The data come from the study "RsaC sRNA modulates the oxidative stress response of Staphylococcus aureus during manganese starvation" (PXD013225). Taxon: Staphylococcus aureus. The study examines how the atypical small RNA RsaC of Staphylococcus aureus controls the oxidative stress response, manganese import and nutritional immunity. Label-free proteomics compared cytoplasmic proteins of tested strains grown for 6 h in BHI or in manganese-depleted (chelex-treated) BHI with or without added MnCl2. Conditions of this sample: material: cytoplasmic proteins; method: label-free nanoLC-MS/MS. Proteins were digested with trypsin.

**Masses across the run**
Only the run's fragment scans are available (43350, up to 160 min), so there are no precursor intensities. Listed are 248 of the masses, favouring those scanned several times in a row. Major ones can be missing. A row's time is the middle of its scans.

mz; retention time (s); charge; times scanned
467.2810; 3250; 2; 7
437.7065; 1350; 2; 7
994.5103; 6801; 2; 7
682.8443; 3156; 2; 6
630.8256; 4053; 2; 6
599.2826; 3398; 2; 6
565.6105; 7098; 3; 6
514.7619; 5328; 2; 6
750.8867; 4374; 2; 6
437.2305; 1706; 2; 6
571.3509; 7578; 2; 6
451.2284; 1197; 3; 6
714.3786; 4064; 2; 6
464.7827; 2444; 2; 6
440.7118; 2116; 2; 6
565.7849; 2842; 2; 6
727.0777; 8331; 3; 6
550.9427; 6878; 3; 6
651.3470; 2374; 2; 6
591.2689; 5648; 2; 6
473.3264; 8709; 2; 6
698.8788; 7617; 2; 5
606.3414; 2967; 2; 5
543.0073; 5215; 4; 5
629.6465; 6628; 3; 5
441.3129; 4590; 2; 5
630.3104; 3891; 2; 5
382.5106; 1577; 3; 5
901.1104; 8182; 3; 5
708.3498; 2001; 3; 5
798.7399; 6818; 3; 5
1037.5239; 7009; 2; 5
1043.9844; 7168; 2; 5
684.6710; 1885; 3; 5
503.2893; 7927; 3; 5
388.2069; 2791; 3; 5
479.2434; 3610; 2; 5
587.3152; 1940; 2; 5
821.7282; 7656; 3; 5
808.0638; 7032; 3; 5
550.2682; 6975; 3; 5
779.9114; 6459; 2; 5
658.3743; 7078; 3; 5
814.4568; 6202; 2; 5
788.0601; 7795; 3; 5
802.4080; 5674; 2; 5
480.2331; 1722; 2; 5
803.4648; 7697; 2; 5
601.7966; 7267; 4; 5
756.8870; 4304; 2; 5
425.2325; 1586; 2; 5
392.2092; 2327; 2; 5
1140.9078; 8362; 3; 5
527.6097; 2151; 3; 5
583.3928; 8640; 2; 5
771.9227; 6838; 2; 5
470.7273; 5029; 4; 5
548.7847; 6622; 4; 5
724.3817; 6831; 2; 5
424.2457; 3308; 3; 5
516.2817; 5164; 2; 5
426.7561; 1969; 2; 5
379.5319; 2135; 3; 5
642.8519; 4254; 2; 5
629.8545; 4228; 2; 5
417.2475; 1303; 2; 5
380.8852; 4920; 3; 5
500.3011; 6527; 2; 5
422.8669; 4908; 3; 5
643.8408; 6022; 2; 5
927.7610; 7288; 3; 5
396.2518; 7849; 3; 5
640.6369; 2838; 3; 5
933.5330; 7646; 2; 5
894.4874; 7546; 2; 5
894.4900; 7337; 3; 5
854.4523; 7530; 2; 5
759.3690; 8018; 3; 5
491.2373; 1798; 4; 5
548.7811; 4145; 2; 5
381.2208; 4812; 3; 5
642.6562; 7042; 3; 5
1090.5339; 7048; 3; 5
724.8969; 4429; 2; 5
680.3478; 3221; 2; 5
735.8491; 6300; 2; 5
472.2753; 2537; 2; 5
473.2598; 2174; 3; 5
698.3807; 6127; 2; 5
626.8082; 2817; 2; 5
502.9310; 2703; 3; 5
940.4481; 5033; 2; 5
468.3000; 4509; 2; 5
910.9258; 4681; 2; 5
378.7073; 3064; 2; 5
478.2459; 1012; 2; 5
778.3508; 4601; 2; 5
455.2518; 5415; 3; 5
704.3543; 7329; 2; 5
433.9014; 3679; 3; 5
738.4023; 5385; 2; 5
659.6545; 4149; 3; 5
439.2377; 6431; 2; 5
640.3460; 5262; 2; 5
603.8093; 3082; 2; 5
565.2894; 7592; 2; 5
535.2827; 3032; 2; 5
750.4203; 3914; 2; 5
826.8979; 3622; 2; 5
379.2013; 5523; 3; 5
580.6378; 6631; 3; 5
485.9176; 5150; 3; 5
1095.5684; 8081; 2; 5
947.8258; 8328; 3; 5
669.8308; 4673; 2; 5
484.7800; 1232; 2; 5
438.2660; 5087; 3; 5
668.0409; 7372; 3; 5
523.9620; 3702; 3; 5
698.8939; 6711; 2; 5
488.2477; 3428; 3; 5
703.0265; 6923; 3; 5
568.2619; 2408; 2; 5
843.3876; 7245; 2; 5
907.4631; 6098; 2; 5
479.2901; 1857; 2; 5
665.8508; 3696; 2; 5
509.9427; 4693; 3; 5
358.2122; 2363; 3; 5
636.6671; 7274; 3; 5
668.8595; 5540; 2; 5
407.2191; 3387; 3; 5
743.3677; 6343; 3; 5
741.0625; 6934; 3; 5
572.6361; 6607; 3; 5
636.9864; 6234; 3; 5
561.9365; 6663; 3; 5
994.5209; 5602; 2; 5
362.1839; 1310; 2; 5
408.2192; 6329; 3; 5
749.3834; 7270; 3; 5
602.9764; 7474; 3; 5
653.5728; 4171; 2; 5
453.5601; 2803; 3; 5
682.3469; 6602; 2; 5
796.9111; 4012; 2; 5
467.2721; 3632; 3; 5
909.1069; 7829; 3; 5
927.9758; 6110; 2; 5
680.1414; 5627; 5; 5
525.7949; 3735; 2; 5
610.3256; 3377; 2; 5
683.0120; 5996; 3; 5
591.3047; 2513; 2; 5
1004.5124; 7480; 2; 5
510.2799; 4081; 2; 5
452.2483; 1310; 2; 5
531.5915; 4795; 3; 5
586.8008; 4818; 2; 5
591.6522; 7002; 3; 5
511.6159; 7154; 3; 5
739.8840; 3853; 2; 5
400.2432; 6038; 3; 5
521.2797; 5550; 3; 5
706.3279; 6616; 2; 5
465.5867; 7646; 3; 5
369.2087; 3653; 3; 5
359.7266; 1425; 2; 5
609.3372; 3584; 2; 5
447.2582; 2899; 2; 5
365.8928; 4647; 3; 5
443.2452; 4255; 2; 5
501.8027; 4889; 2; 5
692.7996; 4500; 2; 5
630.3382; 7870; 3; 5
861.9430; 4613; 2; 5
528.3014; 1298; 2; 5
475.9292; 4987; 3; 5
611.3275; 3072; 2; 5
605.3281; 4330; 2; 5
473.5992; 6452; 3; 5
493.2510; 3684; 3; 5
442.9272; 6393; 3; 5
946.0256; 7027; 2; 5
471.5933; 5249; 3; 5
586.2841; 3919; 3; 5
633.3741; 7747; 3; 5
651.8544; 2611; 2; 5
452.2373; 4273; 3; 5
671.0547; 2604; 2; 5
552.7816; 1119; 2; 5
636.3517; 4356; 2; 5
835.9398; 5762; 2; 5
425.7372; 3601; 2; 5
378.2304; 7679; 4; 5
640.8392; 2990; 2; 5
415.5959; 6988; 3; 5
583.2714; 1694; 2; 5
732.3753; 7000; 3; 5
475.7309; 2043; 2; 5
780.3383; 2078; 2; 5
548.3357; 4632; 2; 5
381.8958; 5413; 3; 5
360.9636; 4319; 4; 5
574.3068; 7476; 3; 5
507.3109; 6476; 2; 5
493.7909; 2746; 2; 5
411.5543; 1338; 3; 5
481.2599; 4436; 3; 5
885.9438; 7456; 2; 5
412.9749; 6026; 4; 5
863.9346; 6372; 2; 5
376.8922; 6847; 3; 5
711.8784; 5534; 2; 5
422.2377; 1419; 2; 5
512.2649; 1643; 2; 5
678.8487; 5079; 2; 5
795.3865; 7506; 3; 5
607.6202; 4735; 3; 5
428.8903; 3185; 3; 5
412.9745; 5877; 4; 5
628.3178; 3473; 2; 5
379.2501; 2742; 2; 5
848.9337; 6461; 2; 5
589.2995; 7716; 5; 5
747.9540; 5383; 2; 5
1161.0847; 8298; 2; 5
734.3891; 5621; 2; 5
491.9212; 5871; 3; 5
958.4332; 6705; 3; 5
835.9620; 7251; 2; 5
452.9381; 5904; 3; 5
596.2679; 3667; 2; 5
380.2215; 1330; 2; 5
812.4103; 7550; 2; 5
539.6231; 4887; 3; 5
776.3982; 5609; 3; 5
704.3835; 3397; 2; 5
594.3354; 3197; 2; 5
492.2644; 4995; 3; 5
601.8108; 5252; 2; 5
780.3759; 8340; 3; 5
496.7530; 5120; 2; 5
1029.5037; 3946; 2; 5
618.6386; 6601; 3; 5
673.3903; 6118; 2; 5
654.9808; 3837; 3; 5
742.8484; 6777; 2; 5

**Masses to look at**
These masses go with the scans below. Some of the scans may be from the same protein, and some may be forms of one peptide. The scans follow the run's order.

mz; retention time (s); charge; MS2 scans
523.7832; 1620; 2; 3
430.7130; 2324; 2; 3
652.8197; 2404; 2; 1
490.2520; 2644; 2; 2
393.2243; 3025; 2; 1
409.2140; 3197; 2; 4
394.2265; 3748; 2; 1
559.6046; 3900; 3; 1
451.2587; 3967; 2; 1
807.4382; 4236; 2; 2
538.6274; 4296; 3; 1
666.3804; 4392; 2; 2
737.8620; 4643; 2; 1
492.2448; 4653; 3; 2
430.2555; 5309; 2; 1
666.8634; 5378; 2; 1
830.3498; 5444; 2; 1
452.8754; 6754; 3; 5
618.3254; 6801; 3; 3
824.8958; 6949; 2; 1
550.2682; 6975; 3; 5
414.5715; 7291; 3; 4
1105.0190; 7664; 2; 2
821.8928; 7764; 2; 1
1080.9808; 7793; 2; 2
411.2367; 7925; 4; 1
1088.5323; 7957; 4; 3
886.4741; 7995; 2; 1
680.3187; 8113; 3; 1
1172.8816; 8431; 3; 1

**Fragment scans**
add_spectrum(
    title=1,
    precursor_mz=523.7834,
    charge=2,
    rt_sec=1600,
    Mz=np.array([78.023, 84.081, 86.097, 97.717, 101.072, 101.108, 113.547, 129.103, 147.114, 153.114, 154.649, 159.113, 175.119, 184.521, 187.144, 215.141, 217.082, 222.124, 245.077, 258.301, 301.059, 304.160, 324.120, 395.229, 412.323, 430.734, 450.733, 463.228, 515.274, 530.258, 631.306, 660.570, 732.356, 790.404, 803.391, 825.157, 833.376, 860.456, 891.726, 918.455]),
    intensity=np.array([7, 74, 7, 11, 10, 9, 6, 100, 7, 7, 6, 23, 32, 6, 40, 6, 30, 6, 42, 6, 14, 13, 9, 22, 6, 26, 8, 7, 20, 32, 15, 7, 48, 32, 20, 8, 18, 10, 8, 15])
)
What it could be: {"KQTLSNAER": "almost certain"}
Protein: DNA mismatch repair protein MutS (mutS, P0C1S1)
Annotated peaks:
m/z 84.08: imm. K-NH3
m/z 790.40: y7
m/z 175.12: y1
m/z 515.27: parent-NH3^2
m/z 918.46: y8
m/z 304.16: y2
m/z 101.07: imm. Q
m/z 101.11: a1
m/z 450.73: y8-H2O^2
m/z 86.10: imm. L/I
Probably co-isolated: DEATTPEER, 2+, precursor 524.23. Ions: b2 245.08, y4 530.26, y5 631.31, y6 732.36, y7 803.39

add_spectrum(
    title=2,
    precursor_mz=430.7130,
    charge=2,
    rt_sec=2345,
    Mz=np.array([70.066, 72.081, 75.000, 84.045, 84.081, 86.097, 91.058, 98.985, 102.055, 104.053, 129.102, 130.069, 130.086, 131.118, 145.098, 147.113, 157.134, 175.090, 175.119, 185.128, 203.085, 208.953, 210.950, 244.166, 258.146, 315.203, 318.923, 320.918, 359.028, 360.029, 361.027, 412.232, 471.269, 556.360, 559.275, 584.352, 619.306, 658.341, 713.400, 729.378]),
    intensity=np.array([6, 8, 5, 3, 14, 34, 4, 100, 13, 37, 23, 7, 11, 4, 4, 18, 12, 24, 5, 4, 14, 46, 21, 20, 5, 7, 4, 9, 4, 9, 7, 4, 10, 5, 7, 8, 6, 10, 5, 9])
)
What it could be: {"MAVEDAPK": "almost certain"}
Protein: Alpha-keto-acid decarboxylase (GZ130_01170, A0ABD6JCX1)
Annotated peaks:
m/z 104.05: imm. M
m/z 175.09: a2
m/z 129.10: y1-H2O
m/z 244.17: y2
m/z 147.11: y1
m/z 203.09: b2
m/z 84.08: imm. K-NH3
m/z 102.06: imm. E
m/z 130.09: y1-NH3
m/z 658.34: y6
m/z 729.38: y7
m/z 72.08: imm. V
m/z 315.20: y3
m/z 559.28: y5
m/z 70.07: imm. P
m/z 84.05: imm. E-H2O

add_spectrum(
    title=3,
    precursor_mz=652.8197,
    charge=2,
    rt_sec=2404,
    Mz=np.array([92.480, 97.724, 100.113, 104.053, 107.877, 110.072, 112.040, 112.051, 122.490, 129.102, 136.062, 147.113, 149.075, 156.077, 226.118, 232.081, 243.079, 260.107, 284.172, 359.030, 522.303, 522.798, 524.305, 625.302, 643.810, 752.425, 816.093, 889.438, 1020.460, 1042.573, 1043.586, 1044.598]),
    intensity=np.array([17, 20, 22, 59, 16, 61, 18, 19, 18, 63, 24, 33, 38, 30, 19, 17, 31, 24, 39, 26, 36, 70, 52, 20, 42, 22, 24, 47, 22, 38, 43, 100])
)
What it could be: unidentified

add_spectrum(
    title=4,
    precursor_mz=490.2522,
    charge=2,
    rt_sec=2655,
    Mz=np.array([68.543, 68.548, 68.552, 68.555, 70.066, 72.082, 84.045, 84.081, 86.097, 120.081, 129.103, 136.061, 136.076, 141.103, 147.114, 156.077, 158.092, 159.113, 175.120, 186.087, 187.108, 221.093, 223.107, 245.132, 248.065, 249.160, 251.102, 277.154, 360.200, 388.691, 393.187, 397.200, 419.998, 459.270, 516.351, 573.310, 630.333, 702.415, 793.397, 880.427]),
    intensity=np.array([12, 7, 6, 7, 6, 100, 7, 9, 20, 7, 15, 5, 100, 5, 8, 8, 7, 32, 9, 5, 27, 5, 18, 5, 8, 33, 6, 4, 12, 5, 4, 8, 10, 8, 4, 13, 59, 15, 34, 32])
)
What it could be: {"VSYGNVNAR": "almost certain"}
Protein: DNA mismatch repair protein MutS (mutS, P0C1S1)
Annotated peaks:
m/z 72.08: imm. V
m/z 136.08: imm. Y
m/z 630.33: y6
m/z 793.40: y7
m/z 880.43: y8
m/z 159.11: a2
m/z 187.11: b2
m/z 223.11: SY-CO internal
m/z 573.31: y5
m/z 360.20: y3
m/z 175.12: y1
m/z 459.27: y4
m/z 397.20: y7^2
m/z 158.09: y1-NH3
m/z 251.10: SY internal
m/z 388.69: y7-NH3^2
m/z 186.09: NA internal
m/z 221.09: YG internal

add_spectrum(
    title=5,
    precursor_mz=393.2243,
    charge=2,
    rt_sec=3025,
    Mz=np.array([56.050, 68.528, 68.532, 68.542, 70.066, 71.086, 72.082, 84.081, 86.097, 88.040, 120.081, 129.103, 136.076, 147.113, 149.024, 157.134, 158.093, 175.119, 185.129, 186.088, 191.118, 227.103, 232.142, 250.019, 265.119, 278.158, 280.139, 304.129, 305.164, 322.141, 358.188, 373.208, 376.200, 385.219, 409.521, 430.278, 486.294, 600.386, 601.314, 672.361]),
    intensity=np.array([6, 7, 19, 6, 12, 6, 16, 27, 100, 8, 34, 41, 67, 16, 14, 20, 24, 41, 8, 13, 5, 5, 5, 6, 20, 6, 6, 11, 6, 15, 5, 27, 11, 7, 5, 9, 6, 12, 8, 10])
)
What it could be: {"LADLPEK": "almost certain"}
Protein: DNA mismatch repair protein MutS (mutS, P0C1S1)
Annotated peaks:
m/z 86.10: imm. L/I
m/z 129.10: y1-H2O
m/z 373.21: y3
m/z 84.08: imm. K-NH3
m/z 157.13: a2
m/z 147.11: y1
m/z 70.07: imm. P
m/z 672.36: y6
m/z 185.13: b2
m/z 88.04: imm. D
m/z 601.31: y5
m/z 486.29: y4

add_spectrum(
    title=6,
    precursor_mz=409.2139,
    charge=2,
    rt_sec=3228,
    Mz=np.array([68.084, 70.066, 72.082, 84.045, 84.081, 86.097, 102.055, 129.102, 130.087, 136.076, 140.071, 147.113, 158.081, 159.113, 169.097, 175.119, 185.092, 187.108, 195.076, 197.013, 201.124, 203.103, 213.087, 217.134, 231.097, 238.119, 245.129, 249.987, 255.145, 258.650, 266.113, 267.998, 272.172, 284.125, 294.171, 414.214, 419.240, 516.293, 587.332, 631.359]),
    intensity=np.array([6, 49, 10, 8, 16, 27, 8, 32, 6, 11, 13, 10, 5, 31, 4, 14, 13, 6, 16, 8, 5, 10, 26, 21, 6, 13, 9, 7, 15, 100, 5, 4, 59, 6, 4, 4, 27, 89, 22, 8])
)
What it could be: {"ETAPFPR": "almost certain"}
Protein: Asparagine--tRNA ligase (asnS, P67571)
Annotated peaks:
m/z 258.65: y4^2
m/z 516.29: y4
m/z 272.17: y2
m/z 70.07: imm. P
m/z 419.24: y3
m/z 213.09: b2-H2O
m/z 587.33: y5
m/z 217.13: PF-CO internal
m/z 255.15: y2-NH3
m/z 175.12: y1
m/z 203.10: a2
m/z 245.13: PF internal
m/z 102.06: a1
m/z 84.05: imm. E-H2O
m/z 284.13: b3-H2O
m/z 231.10: b2
m/z 294.17: y5^2
m/z 169.10: AP internal

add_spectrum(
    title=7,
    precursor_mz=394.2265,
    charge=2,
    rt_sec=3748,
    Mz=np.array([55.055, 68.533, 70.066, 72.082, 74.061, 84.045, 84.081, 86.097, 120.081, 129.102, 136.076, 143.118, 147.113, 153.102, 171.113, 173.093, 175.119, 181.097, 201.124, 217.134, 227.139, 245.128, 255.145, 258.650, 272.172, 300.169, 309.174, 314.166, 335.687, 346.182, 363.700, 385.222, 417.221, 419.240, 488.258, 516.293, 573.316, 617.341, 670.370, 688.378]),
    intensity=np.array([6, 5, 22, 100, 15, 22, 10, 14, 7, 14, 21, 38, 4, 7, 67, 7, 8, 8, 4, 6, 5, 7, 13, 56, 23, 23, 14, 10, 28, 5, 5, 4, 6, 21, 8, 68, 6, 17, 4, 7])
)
What it could be: {"VATPFPR": "almost certain"}
Protein: Asparagine--tRNA ligase (asnS, P67571)
Annotated peaks:
m/z 72.08: imm. V
m/z 516.29: y4
m/z 171.11: b2
m/z 258.65: y4^2
m/z 143.12: a2
m/z 335.69: y6-H2O^2
m/z 300.17: y5-H2O^2
m/z 272.17: y2
m/z 70.07: imm. P
m/z 419.24: y3
m/z 617.34: y5
m/z 74.06: imm. T
m/z 309.17: y5^2
m/z 255.15: y2-NH3
m/z 175.12: y1
m/z 153.10: b2-H2O
m/z 120.08: imm. F
m/z 173.09: AT internal
m/z 688.38: y6
m/z 245.13: PF internal
m/z 217.13: PF-CO internal
m/z 385.22: parent-H2O^2
m/z 670.37: y6-H2O

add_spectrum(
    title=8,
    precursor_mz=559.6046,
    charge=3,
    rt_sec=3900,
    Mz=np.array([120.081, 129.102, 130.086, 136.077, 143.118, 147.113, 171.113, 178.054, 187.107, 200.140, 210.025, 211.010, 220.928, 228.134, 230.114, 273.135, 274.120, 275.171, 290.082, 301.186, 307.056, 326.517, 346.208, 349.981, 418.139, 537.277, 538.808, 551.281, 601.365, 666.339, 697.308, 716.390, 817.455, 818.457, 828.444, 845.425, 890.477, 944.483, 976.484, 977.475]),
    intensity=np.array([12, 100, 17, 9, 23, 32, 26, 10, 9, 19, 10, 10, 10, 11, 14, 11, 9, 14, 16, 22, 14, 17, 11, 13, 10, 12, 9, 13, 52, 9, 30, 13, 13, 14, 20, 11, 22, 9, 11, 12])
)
What it could be: {"VAIC[Carbamidomethyl]EQMEDPKQTK": "almost certain"}
Protein: DNA mismatch repair protein MutS (mutS, P0C1S1)
Annotated peaks:
m/z 129.10: y1-H2O
m/z 601.37: y5
m/z 147.11: y1
m/z 697.31: y11^2
m/z 171.11: b2
m/z 143.12: a2
m/z 301.19: y5^2
m/z 130.09: y1-NH3
m/z 716.39: y6
m/z 845.43: y7
m/z 976.48: y8
m/z 418.14: C[Carbamidomethyl]EQ internal

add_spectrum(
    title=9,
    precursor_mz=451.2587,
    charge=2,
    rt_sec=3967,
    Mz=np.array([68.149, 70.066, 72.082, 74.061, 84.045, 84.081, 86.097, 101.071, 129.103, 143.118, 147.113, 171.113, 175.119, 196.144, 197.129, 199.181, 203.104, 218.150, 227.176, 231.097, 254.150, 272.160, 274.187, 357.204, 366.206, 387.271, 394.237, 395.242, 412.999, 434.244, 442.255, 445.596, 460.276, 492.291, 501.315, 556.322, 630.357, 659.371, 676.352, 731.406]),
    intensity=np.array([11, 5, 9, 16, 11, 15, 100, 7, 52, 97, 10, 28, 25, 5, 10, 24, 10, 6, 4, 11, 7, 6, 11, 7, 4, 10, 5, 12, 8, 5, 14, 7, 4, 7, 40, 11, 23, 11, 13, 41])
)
What it could be: {"GLTENIVR": "almost certain"}
Protein: Iron-sulfur cluster assembly SufBD family protein SAV0846 (SAV0846, Q99VF9)
Annotated peaks:
m/z 86.10: imm. L/I
m/z 143.12: a2
m/z 731.41: y6
m/z 501.32: y4
m/z 171.11: b2
m/z 175.12: y1
m/z 630.36: y5
m/z 74.06: imm. T
m/z 442.26: parent-H2O^2
m/z 231.10: TE internal
m/z 84.05: imm. E-H2O
m/z 274.19: y2
m/z 387.27: y3
m/z 203.10: TE-CO internal
m/z 72.08: imm. V
m/z 254.15: b3-H2O
m/z 357.20: y6-H2O^2
m/z 272.16: b3
m/z 366.21: y6^2

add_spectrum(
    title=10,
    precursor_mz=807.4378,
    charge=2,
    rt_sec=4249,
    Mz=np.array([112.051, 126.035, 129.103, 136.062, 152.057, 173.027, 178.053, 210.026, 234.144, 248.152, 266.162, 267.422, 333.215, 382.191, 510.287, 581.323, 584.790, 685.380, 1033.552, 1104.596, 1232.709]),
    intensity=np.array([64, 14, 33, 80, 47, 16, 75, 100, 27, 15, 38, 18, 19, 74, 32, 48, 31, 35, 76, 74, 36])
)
What it could be: {"MIHKAPNTSSTIVSK": "almost certain"}
Protein: Iron-sulfur cluster assembly SufBD family protein SAV0846 (SAV0846, Q99VF9)
Annotated peaks:
m/z 1033.55: y10
m/z 1104.60: y11
m/z 382.19: b3
m/z 581.32: b5
m/z 266.16: HK internal
m/z 1232.71: y12
m/z 685.38: y13^2
m/z 129.10: y1-H2O
m/z 510.29: b4
m/z 584.79: b11^2
m/z 234.14: y2
m/z 333.22: y3

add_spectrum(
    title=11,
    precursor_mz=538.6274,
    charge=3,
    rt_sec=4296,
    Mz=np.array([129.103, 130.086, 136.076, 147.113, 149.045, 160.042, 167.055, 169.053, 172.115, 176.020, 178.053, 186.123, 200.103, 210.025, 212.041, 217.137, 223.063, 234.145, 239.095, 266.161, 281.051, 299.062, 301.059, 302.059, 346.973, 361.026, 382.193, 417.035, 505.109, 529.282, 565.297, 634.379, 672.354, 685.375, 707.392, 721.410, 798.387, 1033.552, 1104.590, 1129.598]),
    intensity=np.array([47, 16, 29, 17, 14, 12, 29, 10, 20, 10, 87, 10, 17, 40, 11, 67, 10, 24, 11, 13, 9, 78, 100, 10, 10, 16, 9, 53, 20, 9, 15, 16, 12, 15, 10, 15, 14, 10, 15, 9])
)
Same neutral mass as scan 10, in a different charge state. The peaks in common include scan 10's b3, y2, y10, y11 and y13^2.
What it could be: {"MIHKAPNTSSTIVSK": "almost certain"}
Protein: Iron-sulfur cluster assembly SufBD family protein SAV0846 (SAV0846, Q99VF9)
Annotated peaks:
m/z 217.14: a2
m/z 129.10: y1-H2O
m/z 234.15: y2
m/z 147.11: y1
m/z 634.38: y6
m/z 130.09: y1-NH3
m/z 685.38: y13^2
m/z 1104.59: y11
m/z 721.41: y7
m/z 1033.55: y10
m/z 382.19: b3

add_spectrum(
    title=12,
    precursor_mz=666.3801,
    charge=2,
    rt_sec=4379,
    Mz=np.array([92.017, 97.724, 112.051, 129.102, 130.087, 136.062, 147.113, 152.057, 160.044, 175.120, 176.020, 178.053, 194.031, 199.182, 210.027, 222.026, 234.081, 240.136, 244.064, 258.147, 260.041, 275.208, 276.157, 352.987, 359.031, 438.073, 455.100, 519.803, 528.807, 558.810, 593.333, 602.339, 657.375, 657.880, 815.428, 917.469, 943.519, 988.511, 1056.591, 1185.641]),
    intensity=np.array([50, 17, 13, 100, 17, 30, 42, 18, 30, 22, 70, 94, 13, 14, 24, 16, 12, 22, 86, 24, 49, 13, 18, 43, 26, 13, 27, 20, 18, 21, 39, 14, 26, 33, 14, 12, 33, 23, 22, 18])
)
What it could be: {"ILERDTSKLEK": "highly likely"}
Protein: Asparagine--tRNA ligase (asnS, P67571)
Annotated peaks:
m/z 129.10: y1-H2O
m/z 147.11: y1
m/z 593.33: b10^2
m/z 657.88: parent-H2O^2 M+1
m/z 943.52: b8
m/z 657.38: parent-H2O^2
m/z 258.15: y2-H2O
m/z 1056.59: b9
m/z 519.80: b9-H2O^2
m/z 276.16: y2
m/z 528.81: b9^2
m/z 1185.64: b10
m/z 130.09: y1-NH3
m/z 199.18: a2
m/z 815.43: b7

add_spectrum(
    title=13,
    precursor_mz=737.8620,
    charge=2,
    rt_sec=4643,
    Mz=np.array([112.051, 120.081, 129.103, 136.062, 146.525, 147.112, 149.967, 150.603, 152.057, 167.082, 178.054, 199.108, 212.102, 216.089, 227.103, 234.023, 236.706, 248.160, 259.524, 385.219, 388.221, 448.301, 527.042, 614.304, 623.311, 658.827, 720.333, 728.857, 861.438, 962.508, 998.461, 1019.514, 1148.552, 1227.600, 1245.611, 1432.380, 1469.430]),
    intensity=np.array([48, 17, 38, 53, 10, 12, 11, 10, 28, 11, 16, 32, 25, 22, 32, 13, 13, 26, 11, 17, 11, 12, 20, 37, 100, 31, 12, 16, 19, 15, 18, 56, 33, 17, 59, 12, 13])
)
What it could be: {"ASAPEGTSELFHTK": "almost certain"}
Protein: Asparagine--tRNA ligase (asnS, P67571)
Annotated peaks:
m/z 623.31: y11^2
m/z 1245.61: y11
m/z 1019.51: y9
m/z 129.10: y1-H2O
m/z 614.30: y11-H2O^2
m/z 1148.55: y10
m/z 227.10: PE internal
m/z 199.11: PE-CO internal
m/z 658.83: y12^2
m/z 248.16: y2
m/z 212.10: b3-H2O
m/z 861.44: y7
m/z 385.22: y3
m/z 120.08: imm. F
m/z 1227.60: y11-H2O
m/z 728.86: parent-H2O^2
m/z 147.11: y1

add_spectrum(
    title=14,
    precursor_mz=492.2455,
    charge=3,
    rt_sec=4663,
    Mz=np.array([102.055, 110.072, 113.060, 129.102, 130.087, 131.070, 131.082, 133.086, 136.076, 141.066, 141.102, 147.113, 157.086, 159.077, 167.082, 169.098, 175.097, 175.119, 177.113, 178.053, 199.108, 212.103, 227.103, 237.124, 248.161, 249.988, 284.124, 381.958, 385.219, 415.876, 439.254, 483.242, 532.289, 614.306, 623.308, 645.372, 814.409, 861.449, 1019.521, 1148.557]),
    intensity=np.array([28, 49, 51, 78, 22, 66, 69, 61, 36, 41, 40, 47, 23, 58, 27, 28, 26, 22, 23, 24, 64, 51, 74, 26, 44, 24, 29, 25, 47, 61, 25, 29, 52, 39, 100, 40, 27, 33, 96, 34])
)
Same neutral mass as scan 13, in a different charge state and at about the same time. The peaks in common include that scan's y1, y2, y3, y7, y9, y10 and y11^2.
What it could be: {"ASAPEGTSELFHTK": "almost certain"}
Protein: Asparagine--tRNA ligase (asnS, P67571)
Annotated peaks:
m/z 623.31: y11^2
m/z 1019.52: y9
m/z 129.10: y1-H2O
m/z 227.10: PE internal
m/z 131.08: a2
m/z 199.11: PE-CO internal
m/z 415.88: y11^3
m/z 159.08: b2
m/z 532.29: y4
m/z 212.10: b3-H2O
m/z 110.07: imm. H
m/z 147.11: y1
m/z 385.22: y3
m/z 248.16: y2
m/z 141.07: b2-H2O
m/z 141.10: AP-CO internal
m/z 645.37: y5
m/z 614.31: y11-H2O^2
m/z 1148.56: y10
m/z 861.45: y7
m/z 284.12: PEG internal
m/z 102.06: imm. E
m/z 169.10: AP internal
m/z 130.09: y1-NH3

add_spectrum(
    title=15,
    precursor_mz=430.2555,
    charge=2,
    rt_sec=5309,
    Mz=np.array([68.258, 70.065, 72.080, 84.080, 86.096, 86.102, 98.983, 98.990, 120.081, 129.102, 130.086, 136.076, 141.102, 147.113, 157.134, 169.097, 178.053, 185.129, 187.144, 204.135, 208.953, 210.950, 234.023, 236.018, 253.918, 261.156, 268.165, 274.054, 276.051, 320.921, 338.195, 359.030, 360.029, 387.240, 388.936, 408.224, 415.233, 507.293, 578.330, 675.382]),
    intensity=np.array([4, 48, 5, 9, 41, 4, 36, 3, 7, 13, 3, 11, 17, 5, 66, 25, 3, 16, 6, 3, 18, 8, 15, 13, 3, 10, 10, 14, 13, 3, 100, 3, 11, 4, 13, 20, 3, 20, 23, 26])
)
What it could be: {"ALPAVFGGK": "almost certain"}
Protein: Alpha-keto-acid decarboxylase (GZ130_01170, A0ABD6JCX1)
Annotated peaks:
m/z 338.20: y7^2
m/z 157.13: a2
m/z 70.07: imm. P
m/z 86.10: imm. L/I
m/z 675.38: y7
m/z 169.10: PA internal
m/z 578.33: y6
m/z 408.22: y4
m/z 507.29: y5
m/z 141.10: PA-CO internal
m/z 185.13: b2
m/z 129.10: y1-H2O
m/z 261.16: y3
m/z 268.17: PAV internal
m/z 84.08: imm. K-NH3
m/z 120.08: imm. F
m/z 147.11: y1
m/z 72.08: imm. V
m/z 415.23: PAVF internal
m/z 130.09: y1-NH3
m/z 204.14: y2

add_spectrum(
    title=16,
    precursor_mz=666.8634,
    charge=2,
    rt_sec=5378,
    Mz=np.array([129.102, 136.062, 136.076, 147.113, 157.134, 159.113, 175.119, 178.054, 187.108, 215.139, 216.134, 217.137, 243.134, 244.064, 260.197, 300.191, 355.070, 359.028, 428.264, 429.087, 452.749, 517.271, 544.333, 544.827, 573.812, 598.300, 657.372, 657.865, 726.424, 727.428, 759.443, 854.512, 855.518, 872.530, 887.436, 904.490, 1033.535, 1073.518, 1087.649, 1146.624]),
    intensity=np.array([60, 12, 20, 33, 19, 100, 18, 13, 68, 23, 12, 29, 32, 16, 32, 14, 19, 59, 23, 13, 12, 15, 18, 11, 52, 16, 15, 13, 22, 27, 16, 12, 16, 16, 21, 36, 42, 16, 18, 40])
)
What it could be: {"SVLENC[Carbamidomethyl]KLELK": "almost certain"}
Protein: Asparagine--tRNA ligase (asnS, P67571)
Annotated peaks:
m/z 159.11: a2
m/z 187.11: b2
m/z 129.10: y1-H2O
m/z 573.81: y9^2
m/z 1033.54: y8
m/z 1146.62: y9
m/z 904.49: y7
m/z 147.11: y1
m/z 243.13: LE internal
m/z 260.20: y2
m/z 215.14: LE-CO internal
m/z 517.27: y8^2
m/z 300.19: b3
m/z 452.75: y7^2

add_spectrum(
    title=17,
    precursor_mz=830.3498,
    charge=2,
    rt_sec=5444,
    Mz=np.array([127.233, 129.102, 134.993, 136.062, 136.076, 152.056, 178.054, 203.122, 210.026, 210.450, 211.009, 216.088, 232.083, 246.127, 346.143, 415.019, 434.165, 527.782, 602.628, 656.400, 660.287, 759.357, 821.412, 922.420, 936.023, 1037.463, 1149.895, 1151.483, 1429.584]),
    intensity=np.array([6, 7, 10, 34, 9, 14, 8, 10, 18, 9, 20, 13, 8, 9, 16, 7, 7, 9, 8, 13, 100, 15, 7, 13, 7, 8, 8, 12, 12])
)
What it could be: {"VMDYNDYVPNNC[Carbamidomethyl]R": "almost certain"}
Protein: DNA mismatch repair protein MutS (mutS, P0C1S1)
Annotated peaks:
m/z 660.29: y5
m/z 346.14: b3
m/z 759.36: y6
m/z 922.42: y7
m/z 1151.48: y9
m/z 1429.58: y11
m/z 203.12: a2
m/z 136.08: imm. Y

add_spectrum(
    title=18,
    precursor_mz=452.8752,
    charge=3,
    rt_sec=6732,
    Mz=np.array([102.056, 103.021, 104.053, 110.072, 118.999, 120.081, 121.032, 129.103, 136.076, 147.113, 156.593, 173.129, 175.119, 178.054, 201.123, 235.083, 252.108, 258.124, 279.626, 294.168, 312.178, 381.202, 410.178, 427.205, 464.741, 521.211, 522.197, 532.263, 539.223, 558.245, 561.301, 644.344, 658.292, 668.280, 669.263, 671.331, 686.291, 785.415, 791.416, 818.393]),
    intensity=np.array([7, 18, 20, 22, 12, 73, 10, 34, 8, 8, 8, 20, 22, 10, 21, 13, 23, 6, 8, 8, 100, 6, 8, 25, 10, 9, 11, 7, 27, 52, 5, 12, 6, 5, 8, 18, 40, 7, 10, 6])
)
What it could be: {"NHGTEFLMDHR": "almost certain"}
Protein: Asparagine--tRNA ligase (asnS, P67571)
Annotated peaks:
m/z 312.18: y2
m/z 120.08: imm. F
m/z 558.25: y4
m/z 686.29: b6
m/z 539.22: b5
m/z 427.21: y3
m/z 252.11: b2
m/z 110.07: imm. H
m/z 175.12: y1
m/z 104.05: imm. M
m/z 671.33: y5
m/z 235.08: b2-NH3
m/z 522.20: b5-NH3
m/z 521.21: b5-H2O
m/z 669.26: b6-NH3
m/z 279.63: y4^2
m/z 410.18: b4
m/z 156.59: y2^2
m/z 294.17: y2-H2O
m/z 102.06: imm. E
m/z 658.29: a6
m/z 818.39: y6
m/z 668.28: b6-H2O

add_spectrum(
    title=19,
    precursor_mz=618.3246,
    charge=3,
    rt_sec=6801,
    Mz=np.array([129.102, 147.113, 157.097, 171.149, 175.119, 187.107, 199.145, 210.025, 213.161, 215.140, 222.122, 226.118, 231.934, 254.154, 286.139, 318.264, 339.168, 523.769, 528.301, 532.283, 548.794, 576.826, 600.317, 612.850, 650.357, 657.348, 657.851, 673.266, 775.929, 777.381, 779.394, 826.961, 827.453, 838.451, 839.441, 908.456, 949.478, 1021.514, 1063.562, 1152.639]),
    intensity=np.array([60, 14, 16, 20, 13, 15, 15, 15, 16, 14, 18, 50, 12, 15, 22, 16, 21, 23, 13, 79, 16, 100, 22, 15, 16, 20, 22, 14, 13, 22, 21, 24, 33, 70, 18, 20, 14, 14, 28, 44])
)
What it could be: no peptide assigned

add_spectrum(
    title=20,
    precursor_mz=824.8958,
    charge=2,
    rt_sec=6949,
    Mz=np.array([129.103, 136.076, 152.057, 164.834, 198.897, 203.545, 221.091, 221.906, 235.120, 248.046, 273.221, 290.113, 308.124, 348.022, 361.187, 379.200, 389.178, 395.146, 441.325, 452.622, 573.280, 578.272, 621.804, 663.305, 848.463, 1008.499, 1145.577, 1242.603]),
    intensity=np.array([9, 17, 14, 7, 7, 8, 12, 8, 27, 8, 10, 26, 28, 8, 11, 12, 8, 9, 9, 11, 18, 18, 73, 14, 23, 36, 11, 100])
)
What it could be: {"YGSVPHC[Carbamidomethyl]GFGLGLER": "highly likely"}
Protein: Asparagine--tRNA ligase (asnS, P67571)
Annotated peaks:
m/z 1242.60: y11
m/z 621.80: y11^2
m/z 1008.50: y9
m/z 308.12: b3
m/z 235.12: PH internal
m/z 290.11: b3-H2O
m/z 848.46: y8
m/z 573.28: y10^2
m/z 136.08: imm. Y
m/z 221.09: b2
m/z 395.15: PHC[Carbamidomethyl] internal
m/z 389.18: b4-H2O

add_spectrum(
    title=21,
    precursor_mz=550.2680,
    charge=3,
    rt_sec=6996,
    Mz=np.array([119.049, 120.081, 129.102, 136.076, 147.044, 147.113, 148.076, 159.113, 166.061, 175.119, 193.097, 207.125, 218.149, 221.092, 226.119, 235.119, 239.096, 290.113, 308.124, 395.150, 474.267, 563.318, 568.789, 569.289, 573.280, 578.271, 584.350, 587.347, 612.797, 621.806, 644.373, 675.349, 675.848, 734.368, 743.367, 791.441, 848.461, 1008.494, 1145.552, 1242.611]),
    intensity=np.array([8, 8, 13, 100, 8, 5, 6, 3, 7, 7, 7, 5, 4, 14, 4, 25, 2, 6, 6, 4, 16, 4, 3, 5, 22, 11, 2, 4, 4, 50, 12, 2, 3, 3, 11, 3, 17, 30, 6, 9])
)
Same neutral mass as scan 20, at another charge. Recurring here: that scan's b2, b3, y8, y9, y10^2, y11 and y11^2.
What it could be: {"YGSVPHC[Carbamidomethyl]GFGLGLER": "almost certain"}
Protein: Asparagine--tRNA ligase (asnS, P67571)
Annotated peaks:
m/z 136.08: imm. Y
m/z 621.81: y11^2
m/z 1008.49: y9
m/z 235.12: PH internal
m/z 573.28: y10^2
m/z 848.46: y8
m/z 474.27: y4
m/z 221.09: b2
m/z 644.37: y6
m/z 743.37: y14^2
m/z 1242.61: y11
m/z 120.08: imm. F
m/z 175.12: y1
m/z 193.10: a2
m/z 1145.55: y10
m/z 308.12: b3
m/z 290.11: b3-H2O
m/z 207.13: PH-CO internal
m/z 612.80: y11-H2O^2
m/z 395.15: PHC[Carbamidomethyl] internal
m/z 587.35: y5
m/z 791.44: y7
m/z 734.37: y14-H2O^2

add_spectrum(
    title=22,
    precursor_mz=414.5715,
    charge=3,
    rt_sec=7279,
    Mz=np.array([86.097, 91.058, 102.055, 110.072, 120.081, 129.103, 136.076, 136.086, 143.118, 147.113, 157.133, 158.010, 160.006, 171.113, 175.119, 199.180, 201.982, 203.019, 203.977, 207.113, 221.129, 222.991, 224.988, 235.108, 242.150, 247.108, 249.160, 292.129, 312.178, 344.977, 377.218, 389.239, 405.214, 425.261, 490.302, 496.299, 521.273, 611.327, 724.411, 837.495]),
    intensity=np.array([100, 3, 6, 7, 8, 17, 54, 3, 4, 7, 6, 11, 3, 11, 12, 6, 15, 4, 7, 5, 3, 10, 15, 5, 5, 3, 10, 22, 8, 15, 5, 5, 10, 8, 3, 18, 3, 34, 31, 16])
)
What it could be: {"IGAYLIDAIHR": "almost certain"}
Protein: Alpha-keto-acid decarboxylase (GZ130_01170, A0ABD6JCX1)
Annotated peaks:
m/z 86.10: imm. L/I
m/z 136.08: imm. Y
m/z 611.33: y5
m/z 724.41: y6
m/z 292.13: GAY internal
m/z 496.30: y4
m/z 837.50: y7
m/z 175.12: y1
m/z 171.11: b2
m/z 405.21: b4
m/z 425.26: y3
m/z 312.18: y2
m/z 110.07: imm. H
m/z 235.11: AY internal
m/z 242.15: b3
m/z 377.22: a4
m/z 207.11: AY-CO internal
m/z 143.12: a2

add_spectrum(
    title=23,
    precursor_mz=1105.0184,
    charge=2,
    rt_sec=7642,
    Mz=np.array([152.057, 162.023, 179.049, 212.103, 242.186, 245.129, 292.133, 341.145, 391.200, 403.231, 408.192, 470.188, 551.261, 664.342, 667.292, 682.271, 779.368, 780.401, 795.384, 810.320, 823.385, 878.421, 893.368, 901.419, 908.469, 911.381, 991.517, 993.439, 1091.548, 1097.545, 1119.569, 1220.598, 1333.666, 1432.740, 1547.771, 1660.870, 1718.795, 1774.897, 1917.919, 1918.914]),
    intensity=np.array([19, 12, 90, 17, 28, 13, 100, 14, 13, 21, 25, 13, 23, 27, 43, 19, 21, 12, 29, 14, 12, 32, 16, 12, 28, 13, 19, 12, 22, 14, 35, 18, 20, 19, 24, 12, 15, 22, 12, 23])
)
What it could be: {"IKPFYMQPNPENEETVLC[Carbamidomethyl]": "highly likely"}
Protein: Asparagine--tRNA ligase (asnS, P67571)
Annotated peaks:
m/z 292.13: y2
m/z 179.05: y1
m/z 667.29: PFYMQ internal
m/z 1119.57: b9
m/z 242.19: b2
m/z 908.47: b7
m/z 408.19: PFY internal
m/z 1918.91: b16 M+1
m/z 341.15: NPE internal
m/z 391.20: y3
m/z 470.19: PENE internal
m/z 901.42: b15-NH3^2
m/z 1917.92: b16

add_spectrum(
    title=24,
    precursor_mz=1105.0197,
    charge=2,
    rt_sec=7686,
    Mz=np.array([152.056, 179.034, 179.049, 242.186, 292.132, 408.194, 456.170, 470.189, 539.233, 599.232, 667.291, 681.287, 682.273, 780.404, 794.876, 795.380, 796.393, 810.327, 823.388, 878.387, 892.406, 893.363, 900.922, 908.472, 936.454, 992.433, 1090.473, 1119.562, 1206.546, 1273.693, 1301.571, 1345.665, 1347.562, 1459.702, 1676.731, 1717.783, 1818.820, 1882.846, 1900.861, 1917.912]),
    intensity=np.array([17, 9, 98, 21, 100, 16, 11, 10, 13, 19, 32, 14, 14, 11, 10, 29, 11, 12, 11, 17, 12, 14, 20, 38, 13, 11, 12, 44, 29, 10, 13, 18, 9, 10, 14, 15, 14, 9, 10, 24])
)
Same precursor as scan 23. The peaks in common include that scan's b2, b7, b9, b16, y1 and y2.
What it could be: {"IKPFYMQPNPENEETVLC[Carbamidomethyl]": "almost certain"}
Protein: Asparagine--tRNA ligase (asnS, P67571)
Annotated peaks:
m/z 292.13: y2
m/z 179.05: y1
m/z 1119.56: b9
m/z 908.47: b7
m/z 667.29: PFYMQ internal
m/z 1917.91: b16
m/z 242.19: b2
m/z 900.92: b15-H2O^2
m/z 599.23: PENEE internal
m/z 1345.67: b11
m/z 408.19: PFY internal
m/z 1717.78: b14
m/z 1818.82: b15
m/z 681.29: PNPENE internal
m/z 1301.57: y11
m/z 539.23: PFYM internal
m/z 1090.47: y9
m/z 780.40: b6
m/z 794.88: b13^2
m/z 1900.86: b16-NH3
m/z 1459.70: b12
m/z 470.19: PENE internal

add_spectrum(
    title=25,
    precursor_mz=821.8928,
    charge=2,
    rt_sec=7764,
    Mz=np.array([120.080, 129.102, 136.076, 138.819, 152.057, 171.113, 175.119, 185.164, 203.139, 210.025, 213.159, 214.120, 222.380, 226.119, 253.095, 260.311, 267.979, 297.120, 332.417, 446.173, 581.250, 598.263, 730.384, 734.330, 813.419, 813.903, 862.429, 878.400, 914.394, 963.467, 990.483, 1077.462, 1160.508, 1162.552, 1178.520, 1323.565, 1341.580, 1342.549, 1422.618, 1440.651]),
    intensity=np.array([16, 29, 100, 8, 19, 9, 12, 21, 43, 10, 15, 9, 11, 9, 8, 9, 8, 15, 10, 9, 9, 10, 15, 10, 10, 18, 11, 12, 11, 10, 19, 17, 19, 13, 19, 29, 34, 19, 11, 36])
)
What it could be: no reliable match

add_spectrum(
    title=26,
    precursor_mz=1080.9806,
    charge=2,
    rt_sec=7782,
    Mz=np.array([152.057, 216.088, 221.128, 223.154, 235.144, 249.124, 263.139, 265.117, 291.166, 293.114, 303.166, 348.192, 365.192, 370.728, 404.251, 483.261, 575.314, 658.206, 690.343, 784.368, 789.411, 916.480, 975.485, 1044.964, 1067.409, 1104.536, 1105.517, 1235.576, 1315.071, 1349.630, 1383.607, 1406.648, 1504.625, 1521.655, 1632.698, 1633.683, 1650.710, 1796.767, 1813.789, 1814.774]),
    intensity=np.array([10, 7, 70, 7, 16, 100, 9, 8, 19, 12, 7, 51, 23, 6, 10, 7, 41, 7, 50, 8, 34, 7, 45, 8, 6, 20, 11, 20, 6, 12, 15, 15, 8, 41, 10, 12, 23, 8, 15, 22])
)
What it could be: {"TFVYEN[Deamidated]GNMEWVDGNLGSK": "almost certain"}
Protein: Iron-sulfur cluster assembly SufBD family protein SAV0846 (SAV0846, Q99VF9)
Annotated peaks:
m/z 249.12: b2
m/z 221.13: a2
m/z 348.19: b3
m/z 690.34: y7
m/z 975.49: y9
m/z 575.31: y6
m/z 1521.66: y14
m/z 789.41: y8
m/z 1650.71: y15
m/z 1104.54: y10
m/z 1235.58: y11
m/z 291.17: y3
m/z 235.14: VY-CO internal
m/z 1406.65: y13
m/z 1813.79: y16
m/z 1633.68: y15-NH3
m/z 293.11: YE internal
m/z 1349.63: y12
m/z 1632.70: y15-H2O
m/z 404.25: y4
m/z 263.14: VY internal
m/z 265.12: YE-CO internal
m/z 1504.63: y14-NH3

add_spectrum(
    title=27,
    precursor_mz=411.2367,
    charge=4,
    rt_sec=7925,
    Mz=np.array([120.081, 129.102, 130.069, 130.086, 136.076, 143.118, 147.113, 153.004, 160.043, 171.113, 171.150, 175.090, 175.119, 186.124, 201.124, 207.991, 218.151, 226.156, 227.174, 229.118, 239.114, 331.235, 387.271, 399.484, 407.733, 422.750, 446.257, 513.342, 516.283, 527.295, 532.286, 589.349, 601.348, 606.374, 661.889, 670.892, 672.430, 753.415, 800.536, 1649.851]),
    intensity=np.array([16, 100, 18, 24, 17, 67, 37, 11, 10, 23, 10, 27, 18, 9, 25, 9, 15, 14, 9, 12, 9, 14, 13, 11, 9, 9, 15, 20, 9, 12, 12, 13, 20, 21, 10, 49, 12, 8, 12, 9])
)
What it could be: {"MAVEDAPKKLIDIAK": "almost certain"}
Protein: Alpha-keto-acid decarboxylase (GZ130_01170, A0ABD6JCX1)
Annotated peaks:
m/z 129.10: y1-H2O
m/z 670.89: y12^2
m/z 147.11: y1
m/z 175.09: a2
m/z 201.12: y2-NH3
m/z 130.09: y1-NH3
m/z 606.37: y11^2
m/z 513.34: y9^2
m/z 218.15: y2
m/z 446.26: y4
m/z 331.24: y3
m/z 800.54: y7
m/z 672.43: y6
m/z 661.89: y12-H2O^2

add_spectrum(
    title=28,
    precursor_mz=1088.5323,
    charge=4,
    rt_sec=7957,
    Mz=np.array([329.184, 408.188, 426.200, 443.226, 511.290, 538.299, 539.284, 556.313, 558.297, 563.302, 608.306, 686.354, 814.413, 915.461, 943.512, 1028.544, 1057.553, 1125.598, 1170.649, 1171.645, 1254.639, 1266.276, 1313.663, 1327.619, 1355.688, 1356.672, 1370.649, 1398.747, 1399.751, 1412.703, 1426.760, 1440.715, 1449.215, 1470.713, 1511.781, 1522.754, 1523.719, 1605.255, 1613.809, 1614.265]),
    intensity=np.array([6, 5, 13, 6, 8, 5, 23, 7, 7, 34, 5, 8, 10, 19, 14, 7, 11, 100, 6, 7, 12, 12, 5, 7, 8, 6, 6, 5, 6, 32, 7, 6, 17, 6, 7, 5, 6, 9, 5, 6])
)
What it could be: {"QLSNISYTNNATFPAYHRPTSPDYTVGTEPLTQQTYFK": "highly likely"}
Protein: Alpha-keto-acid decarboxylase (GZ130_01170, A0ABD6JCX1)
Annotated peaks:
m/z 1125.60: y9
m/z 563.30: y9^2
m/z 1412.70: y12
m/z 539.28: b5-NH3
m/z 915.46: y7
m/z 1449.22: y25^2
m/z 426.20: b4-NH3
m/z 1254.64: y10
m/z 814.41: y6
m/z 1605.26: b29-NH3^2
m/z 1355.69: y11
m/z 686.35: y5
m/z 1028.54: y8
m/z 556.31: b5
m/z 558.30: y4
m/z 1511.78: y13
m/z 443.23: b4
m/z 1370.65: y36^3
m/z 329.18: b3
m/z 538.30: b5-H2O
m/z 1522.75: y26^2

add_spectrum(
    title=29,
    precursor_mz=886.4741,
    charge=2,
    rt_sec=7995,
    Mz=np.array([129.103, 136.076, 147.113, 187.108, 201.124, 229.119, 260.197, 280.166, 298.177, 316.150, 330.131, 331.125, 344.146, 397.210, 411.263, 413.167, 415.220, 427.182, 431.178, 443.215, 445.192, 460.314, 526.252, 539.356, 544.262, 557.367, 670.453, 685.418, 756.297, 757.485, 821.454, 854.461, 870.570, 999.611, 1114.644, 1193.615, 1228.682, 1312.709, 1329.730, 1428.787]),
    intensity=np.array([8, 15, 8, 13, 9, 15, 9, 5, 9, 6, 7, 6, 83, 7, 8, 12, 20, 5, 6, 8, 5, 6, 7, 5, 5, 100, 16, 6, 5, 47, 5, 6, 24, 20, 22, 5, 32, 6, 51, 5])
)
What it could be: {"IDDVTNDEISLPSLLK": "almost certain"}
Protein: Alpha-keto-acid decarboxylase (GZ130_01170, A0ABD6JCX1)
Annotated peaks:
m/z 557.37: y5
m/z 344.15: b3
m/z 1329.73: y12
m/z 757.49: y7
m/z 1228.68: y11
m/z 870.57: y8
m/z 1114.64: y10
m/z 415.22: a4
m/z 999.61: y9
m/z 670.45: y6
m/z 229.12: b2
m/z 298.18: SLP internal
m/z 201.12: a2
m/z 260.20: y2
m/z 129.10: y1-H2O
m/z 411.26: ISLP internal
m/z 147.11: y1
m/z 443.22: b4
m/z 526.25: b5-H2O
m/z 330.13: DDV internal
m/z 431.18: DDVT internal
m/z 460.31: y4
m/z 316.15: a3
m/z 331.13: TND internal
m/z 1312.71: y12-NH3
m/z 445.19: DEIS internal
m/z 1428.79: y13
m/z 280.17: SLP-H2O internal
m/z 539.36: y5-H2O
m/z 544.26: b5

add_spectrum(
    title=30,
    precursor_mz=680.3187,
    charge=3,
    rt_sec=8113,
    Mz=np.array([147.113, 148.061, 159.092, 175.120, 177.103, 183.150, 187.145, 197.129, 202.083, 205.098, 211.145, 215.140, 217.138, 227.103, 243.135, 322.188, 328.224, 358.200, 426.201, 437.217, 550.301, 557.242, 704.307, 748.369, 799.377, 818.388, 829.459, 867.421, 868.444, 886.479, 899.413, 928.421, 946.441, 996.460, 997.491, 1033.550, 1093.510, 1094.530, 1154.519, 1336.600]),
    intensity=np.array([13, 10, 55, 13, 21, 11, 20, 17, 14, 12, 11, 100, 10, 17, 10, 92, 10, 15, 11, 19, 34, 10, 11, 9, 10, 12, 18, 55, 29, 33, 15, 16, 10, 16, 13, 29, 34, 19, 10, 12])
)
What it could be: {"EISNMKNEPEWMLDFR": "almost certain"}
Protein: Iron-sulfur cluster assembly SufBD family protein SAV0846 (SAV0846, Q99VF9)
Annotated peaks:
m/z 215.14: a2
m/z 322.19: y2
m/z 159.09: imm. W
m/z 867.42: y6
m/z 550.30: y4
m/z 1093.51: y8
m/z 437.22: y3
m/z 227.10: EP internal
m/z 928.42: b8-H2O
m/z 996.46: y7
m/z 202.08: SN internal
m/z 175.12: y1
m/z 1336.60: y10
m/z 426.20: b4-H2O
m/z 557.24: b5-H2O
m/z 799.38: b7-H2O
m/z 946.44: b8
m/z 243.14: b2
m/z 1154.52: b10-H2O

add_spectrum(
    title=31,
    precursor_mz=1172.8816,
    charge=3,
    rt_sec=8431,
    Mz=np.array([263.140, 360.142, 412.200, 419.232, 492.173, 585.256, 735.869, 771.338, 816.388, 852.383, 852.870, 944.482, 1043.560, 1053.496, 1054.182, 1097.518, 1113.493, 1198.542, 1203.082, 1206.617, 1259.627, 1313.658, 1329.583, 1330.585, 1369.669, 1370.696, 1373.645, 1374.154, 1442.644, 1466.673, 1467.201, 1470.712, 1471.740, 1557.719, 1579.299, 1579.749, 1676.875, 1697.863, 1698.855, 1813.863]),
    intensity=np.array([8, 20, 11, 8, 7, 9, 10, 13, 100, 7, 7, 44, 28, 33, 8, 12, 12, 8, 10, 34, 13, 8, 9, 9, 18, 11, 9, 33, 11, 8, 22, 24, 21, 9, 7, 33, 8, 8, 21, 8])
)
What it could be: {"MPMPQWGGDLSELNFDDITYYVKPSEQAER": "highly likely"}
Protein: Iron-sulfur cluster assembly SufBD family protein SAV0846 (SAV0846, Q99VF9)
Annotated peaks:
m/z 816.39: y7
m/z 944.48: y8
m/z 1206.62: y10
m/z 1043.56: y9
m/z 1470.71: y12
m/z 1698.86: y14
m/z 360.14: b3
m/z 1369.67: y11
m/z 771.34: b6
m/z 1113.49: b10
m/z 1442.64: b13
m/z 412.20: PQW internal
m/z 735.87: y12^2
m/z 1330.59: b12 M+1
m/z 1329.58: b12
m/z 585.26: b5
m/z 1373.65: y24^2
m/z 1466.67: y25^2
m/z 1813.86: y15
m/z 263.14: YV internal
m/z 492.17: NFDD internal

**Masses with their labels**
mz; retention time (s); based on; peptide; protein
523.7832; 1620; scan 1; KQTLSNAER; mutS
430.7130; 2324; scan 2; MAVEDAPK; Alpha-keto-acid decarboxylase (A0ABD6JCX1)
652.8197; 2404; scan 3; unassigned; -
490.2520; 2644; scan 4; VSYGNVNAR; mutS
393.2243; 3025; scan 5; LADLPEK; mutS
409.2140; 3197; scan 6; ETAPFPR; asnS
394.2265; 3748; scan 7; VATPFPR; asnS
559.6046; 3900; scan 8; VAIC[Carbamidomethyl]EQMEDPKQTK; mutS
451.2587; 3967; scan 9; GLTENIVR; SAV0846
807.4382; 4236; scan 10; MIHKAPNTSSTIVSK; SAV0846
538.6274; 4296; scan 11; MIHKAPNTSSTIVSK; SAV0846
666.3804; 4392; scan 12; ILERDTSKLEK; asnS
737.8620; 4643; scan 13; ASAPEGTSELFHTK; asnS
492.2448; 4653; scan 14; ASAPEGTSELFHTK; asnS
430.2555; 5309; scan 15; ALPAVFGGK; Alpha-keto-acid decarboxylase (A0ABD6JCX1)
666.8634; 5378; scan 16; SVLENC[Carbamidomethyl]KLELK; asnS
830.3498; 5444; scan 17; VMDYNDYVPNNC[Carbamidomethyl]R; mutS
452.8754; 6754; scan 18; NHGTEFLMDHR; asnS
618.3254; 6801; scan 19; unassigned; -
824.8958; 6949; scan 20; YGSVPHC[Carbamidomethyl]GFGLGLER; asnS
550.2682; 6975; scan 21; YGSVPHC[Carbamidomethyl]GFGLGLER; asnS
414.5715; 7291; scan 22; IGAYLIDAIHR; Alpha-keto-acid decarboxylase (A0ABD6JCX1)
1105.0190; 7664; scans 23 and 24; IKPFYMQPNPENEETVLC[Carbamidomethyl]; asnS
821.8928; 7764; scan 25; unassigned; -
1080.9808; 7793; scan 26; TFVYEN[Deamidated]GNMEWVDGNLGSK; SAV0846
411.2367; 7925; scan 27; MAVEDAPKKLIDIAK; Alpha-keto-acid decarboxylase (A0ABD6JCX1)
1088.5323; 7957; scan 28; QLSNISYTNNATFPAYHRPTSPDYTVGTEPLTQQTYFK; Alpha-keto-acid decarboxylase (A0ABD6JCX1)
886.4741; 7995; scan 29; IDDVTNDEISLPSLLK; Alpha-keto-acid decarboxylase (A0ABD6JCX1)
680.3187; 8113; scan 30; EISNMKNEPEWMLDFR; SAV0846
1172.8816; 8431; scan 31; MPMPQWGGDLSELNFDDITYYVKPSEQAER; SAV0846

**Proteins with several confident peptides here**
- Scans 1, 4, 5, 8 and 17: 5 peptides of DNA mismatch repair protein MutS (mutS, P0C1S1). These scans cover residues 84-97, 340-348, 479-487, 578-590 and 766-772 of its 872 residues.
- Scans 2, 15, 22, 27, 28 and 29: 6 peptides of Alpha-keto-acid decarboxylase (GZ130_01170, A0ABD6JCX1). These scans cover residues 5-15, 309-362, 483-491 and 525-539 of its 546 residues.
- Scans 6, 7, 12, 13, 14, 16, 18, 20, 21, 23 and 24: 8 peptides of Asparagine--tRNA ligase (asnS, P67571). These scans cover residues 107-117, 159-172, 248-276, 325-342, 390-404 and 417-423 of its 430 residues.
- Scans 9, 10, 11, 26, 30 and 31: 5 peptides of Iron-sulfur cluster assembly SufBD family protein SAV0846 (SAV0846, Q99VF9). These scans cover residues 28-51, 61-90, 276-294 and 331-345 of its 465 residues.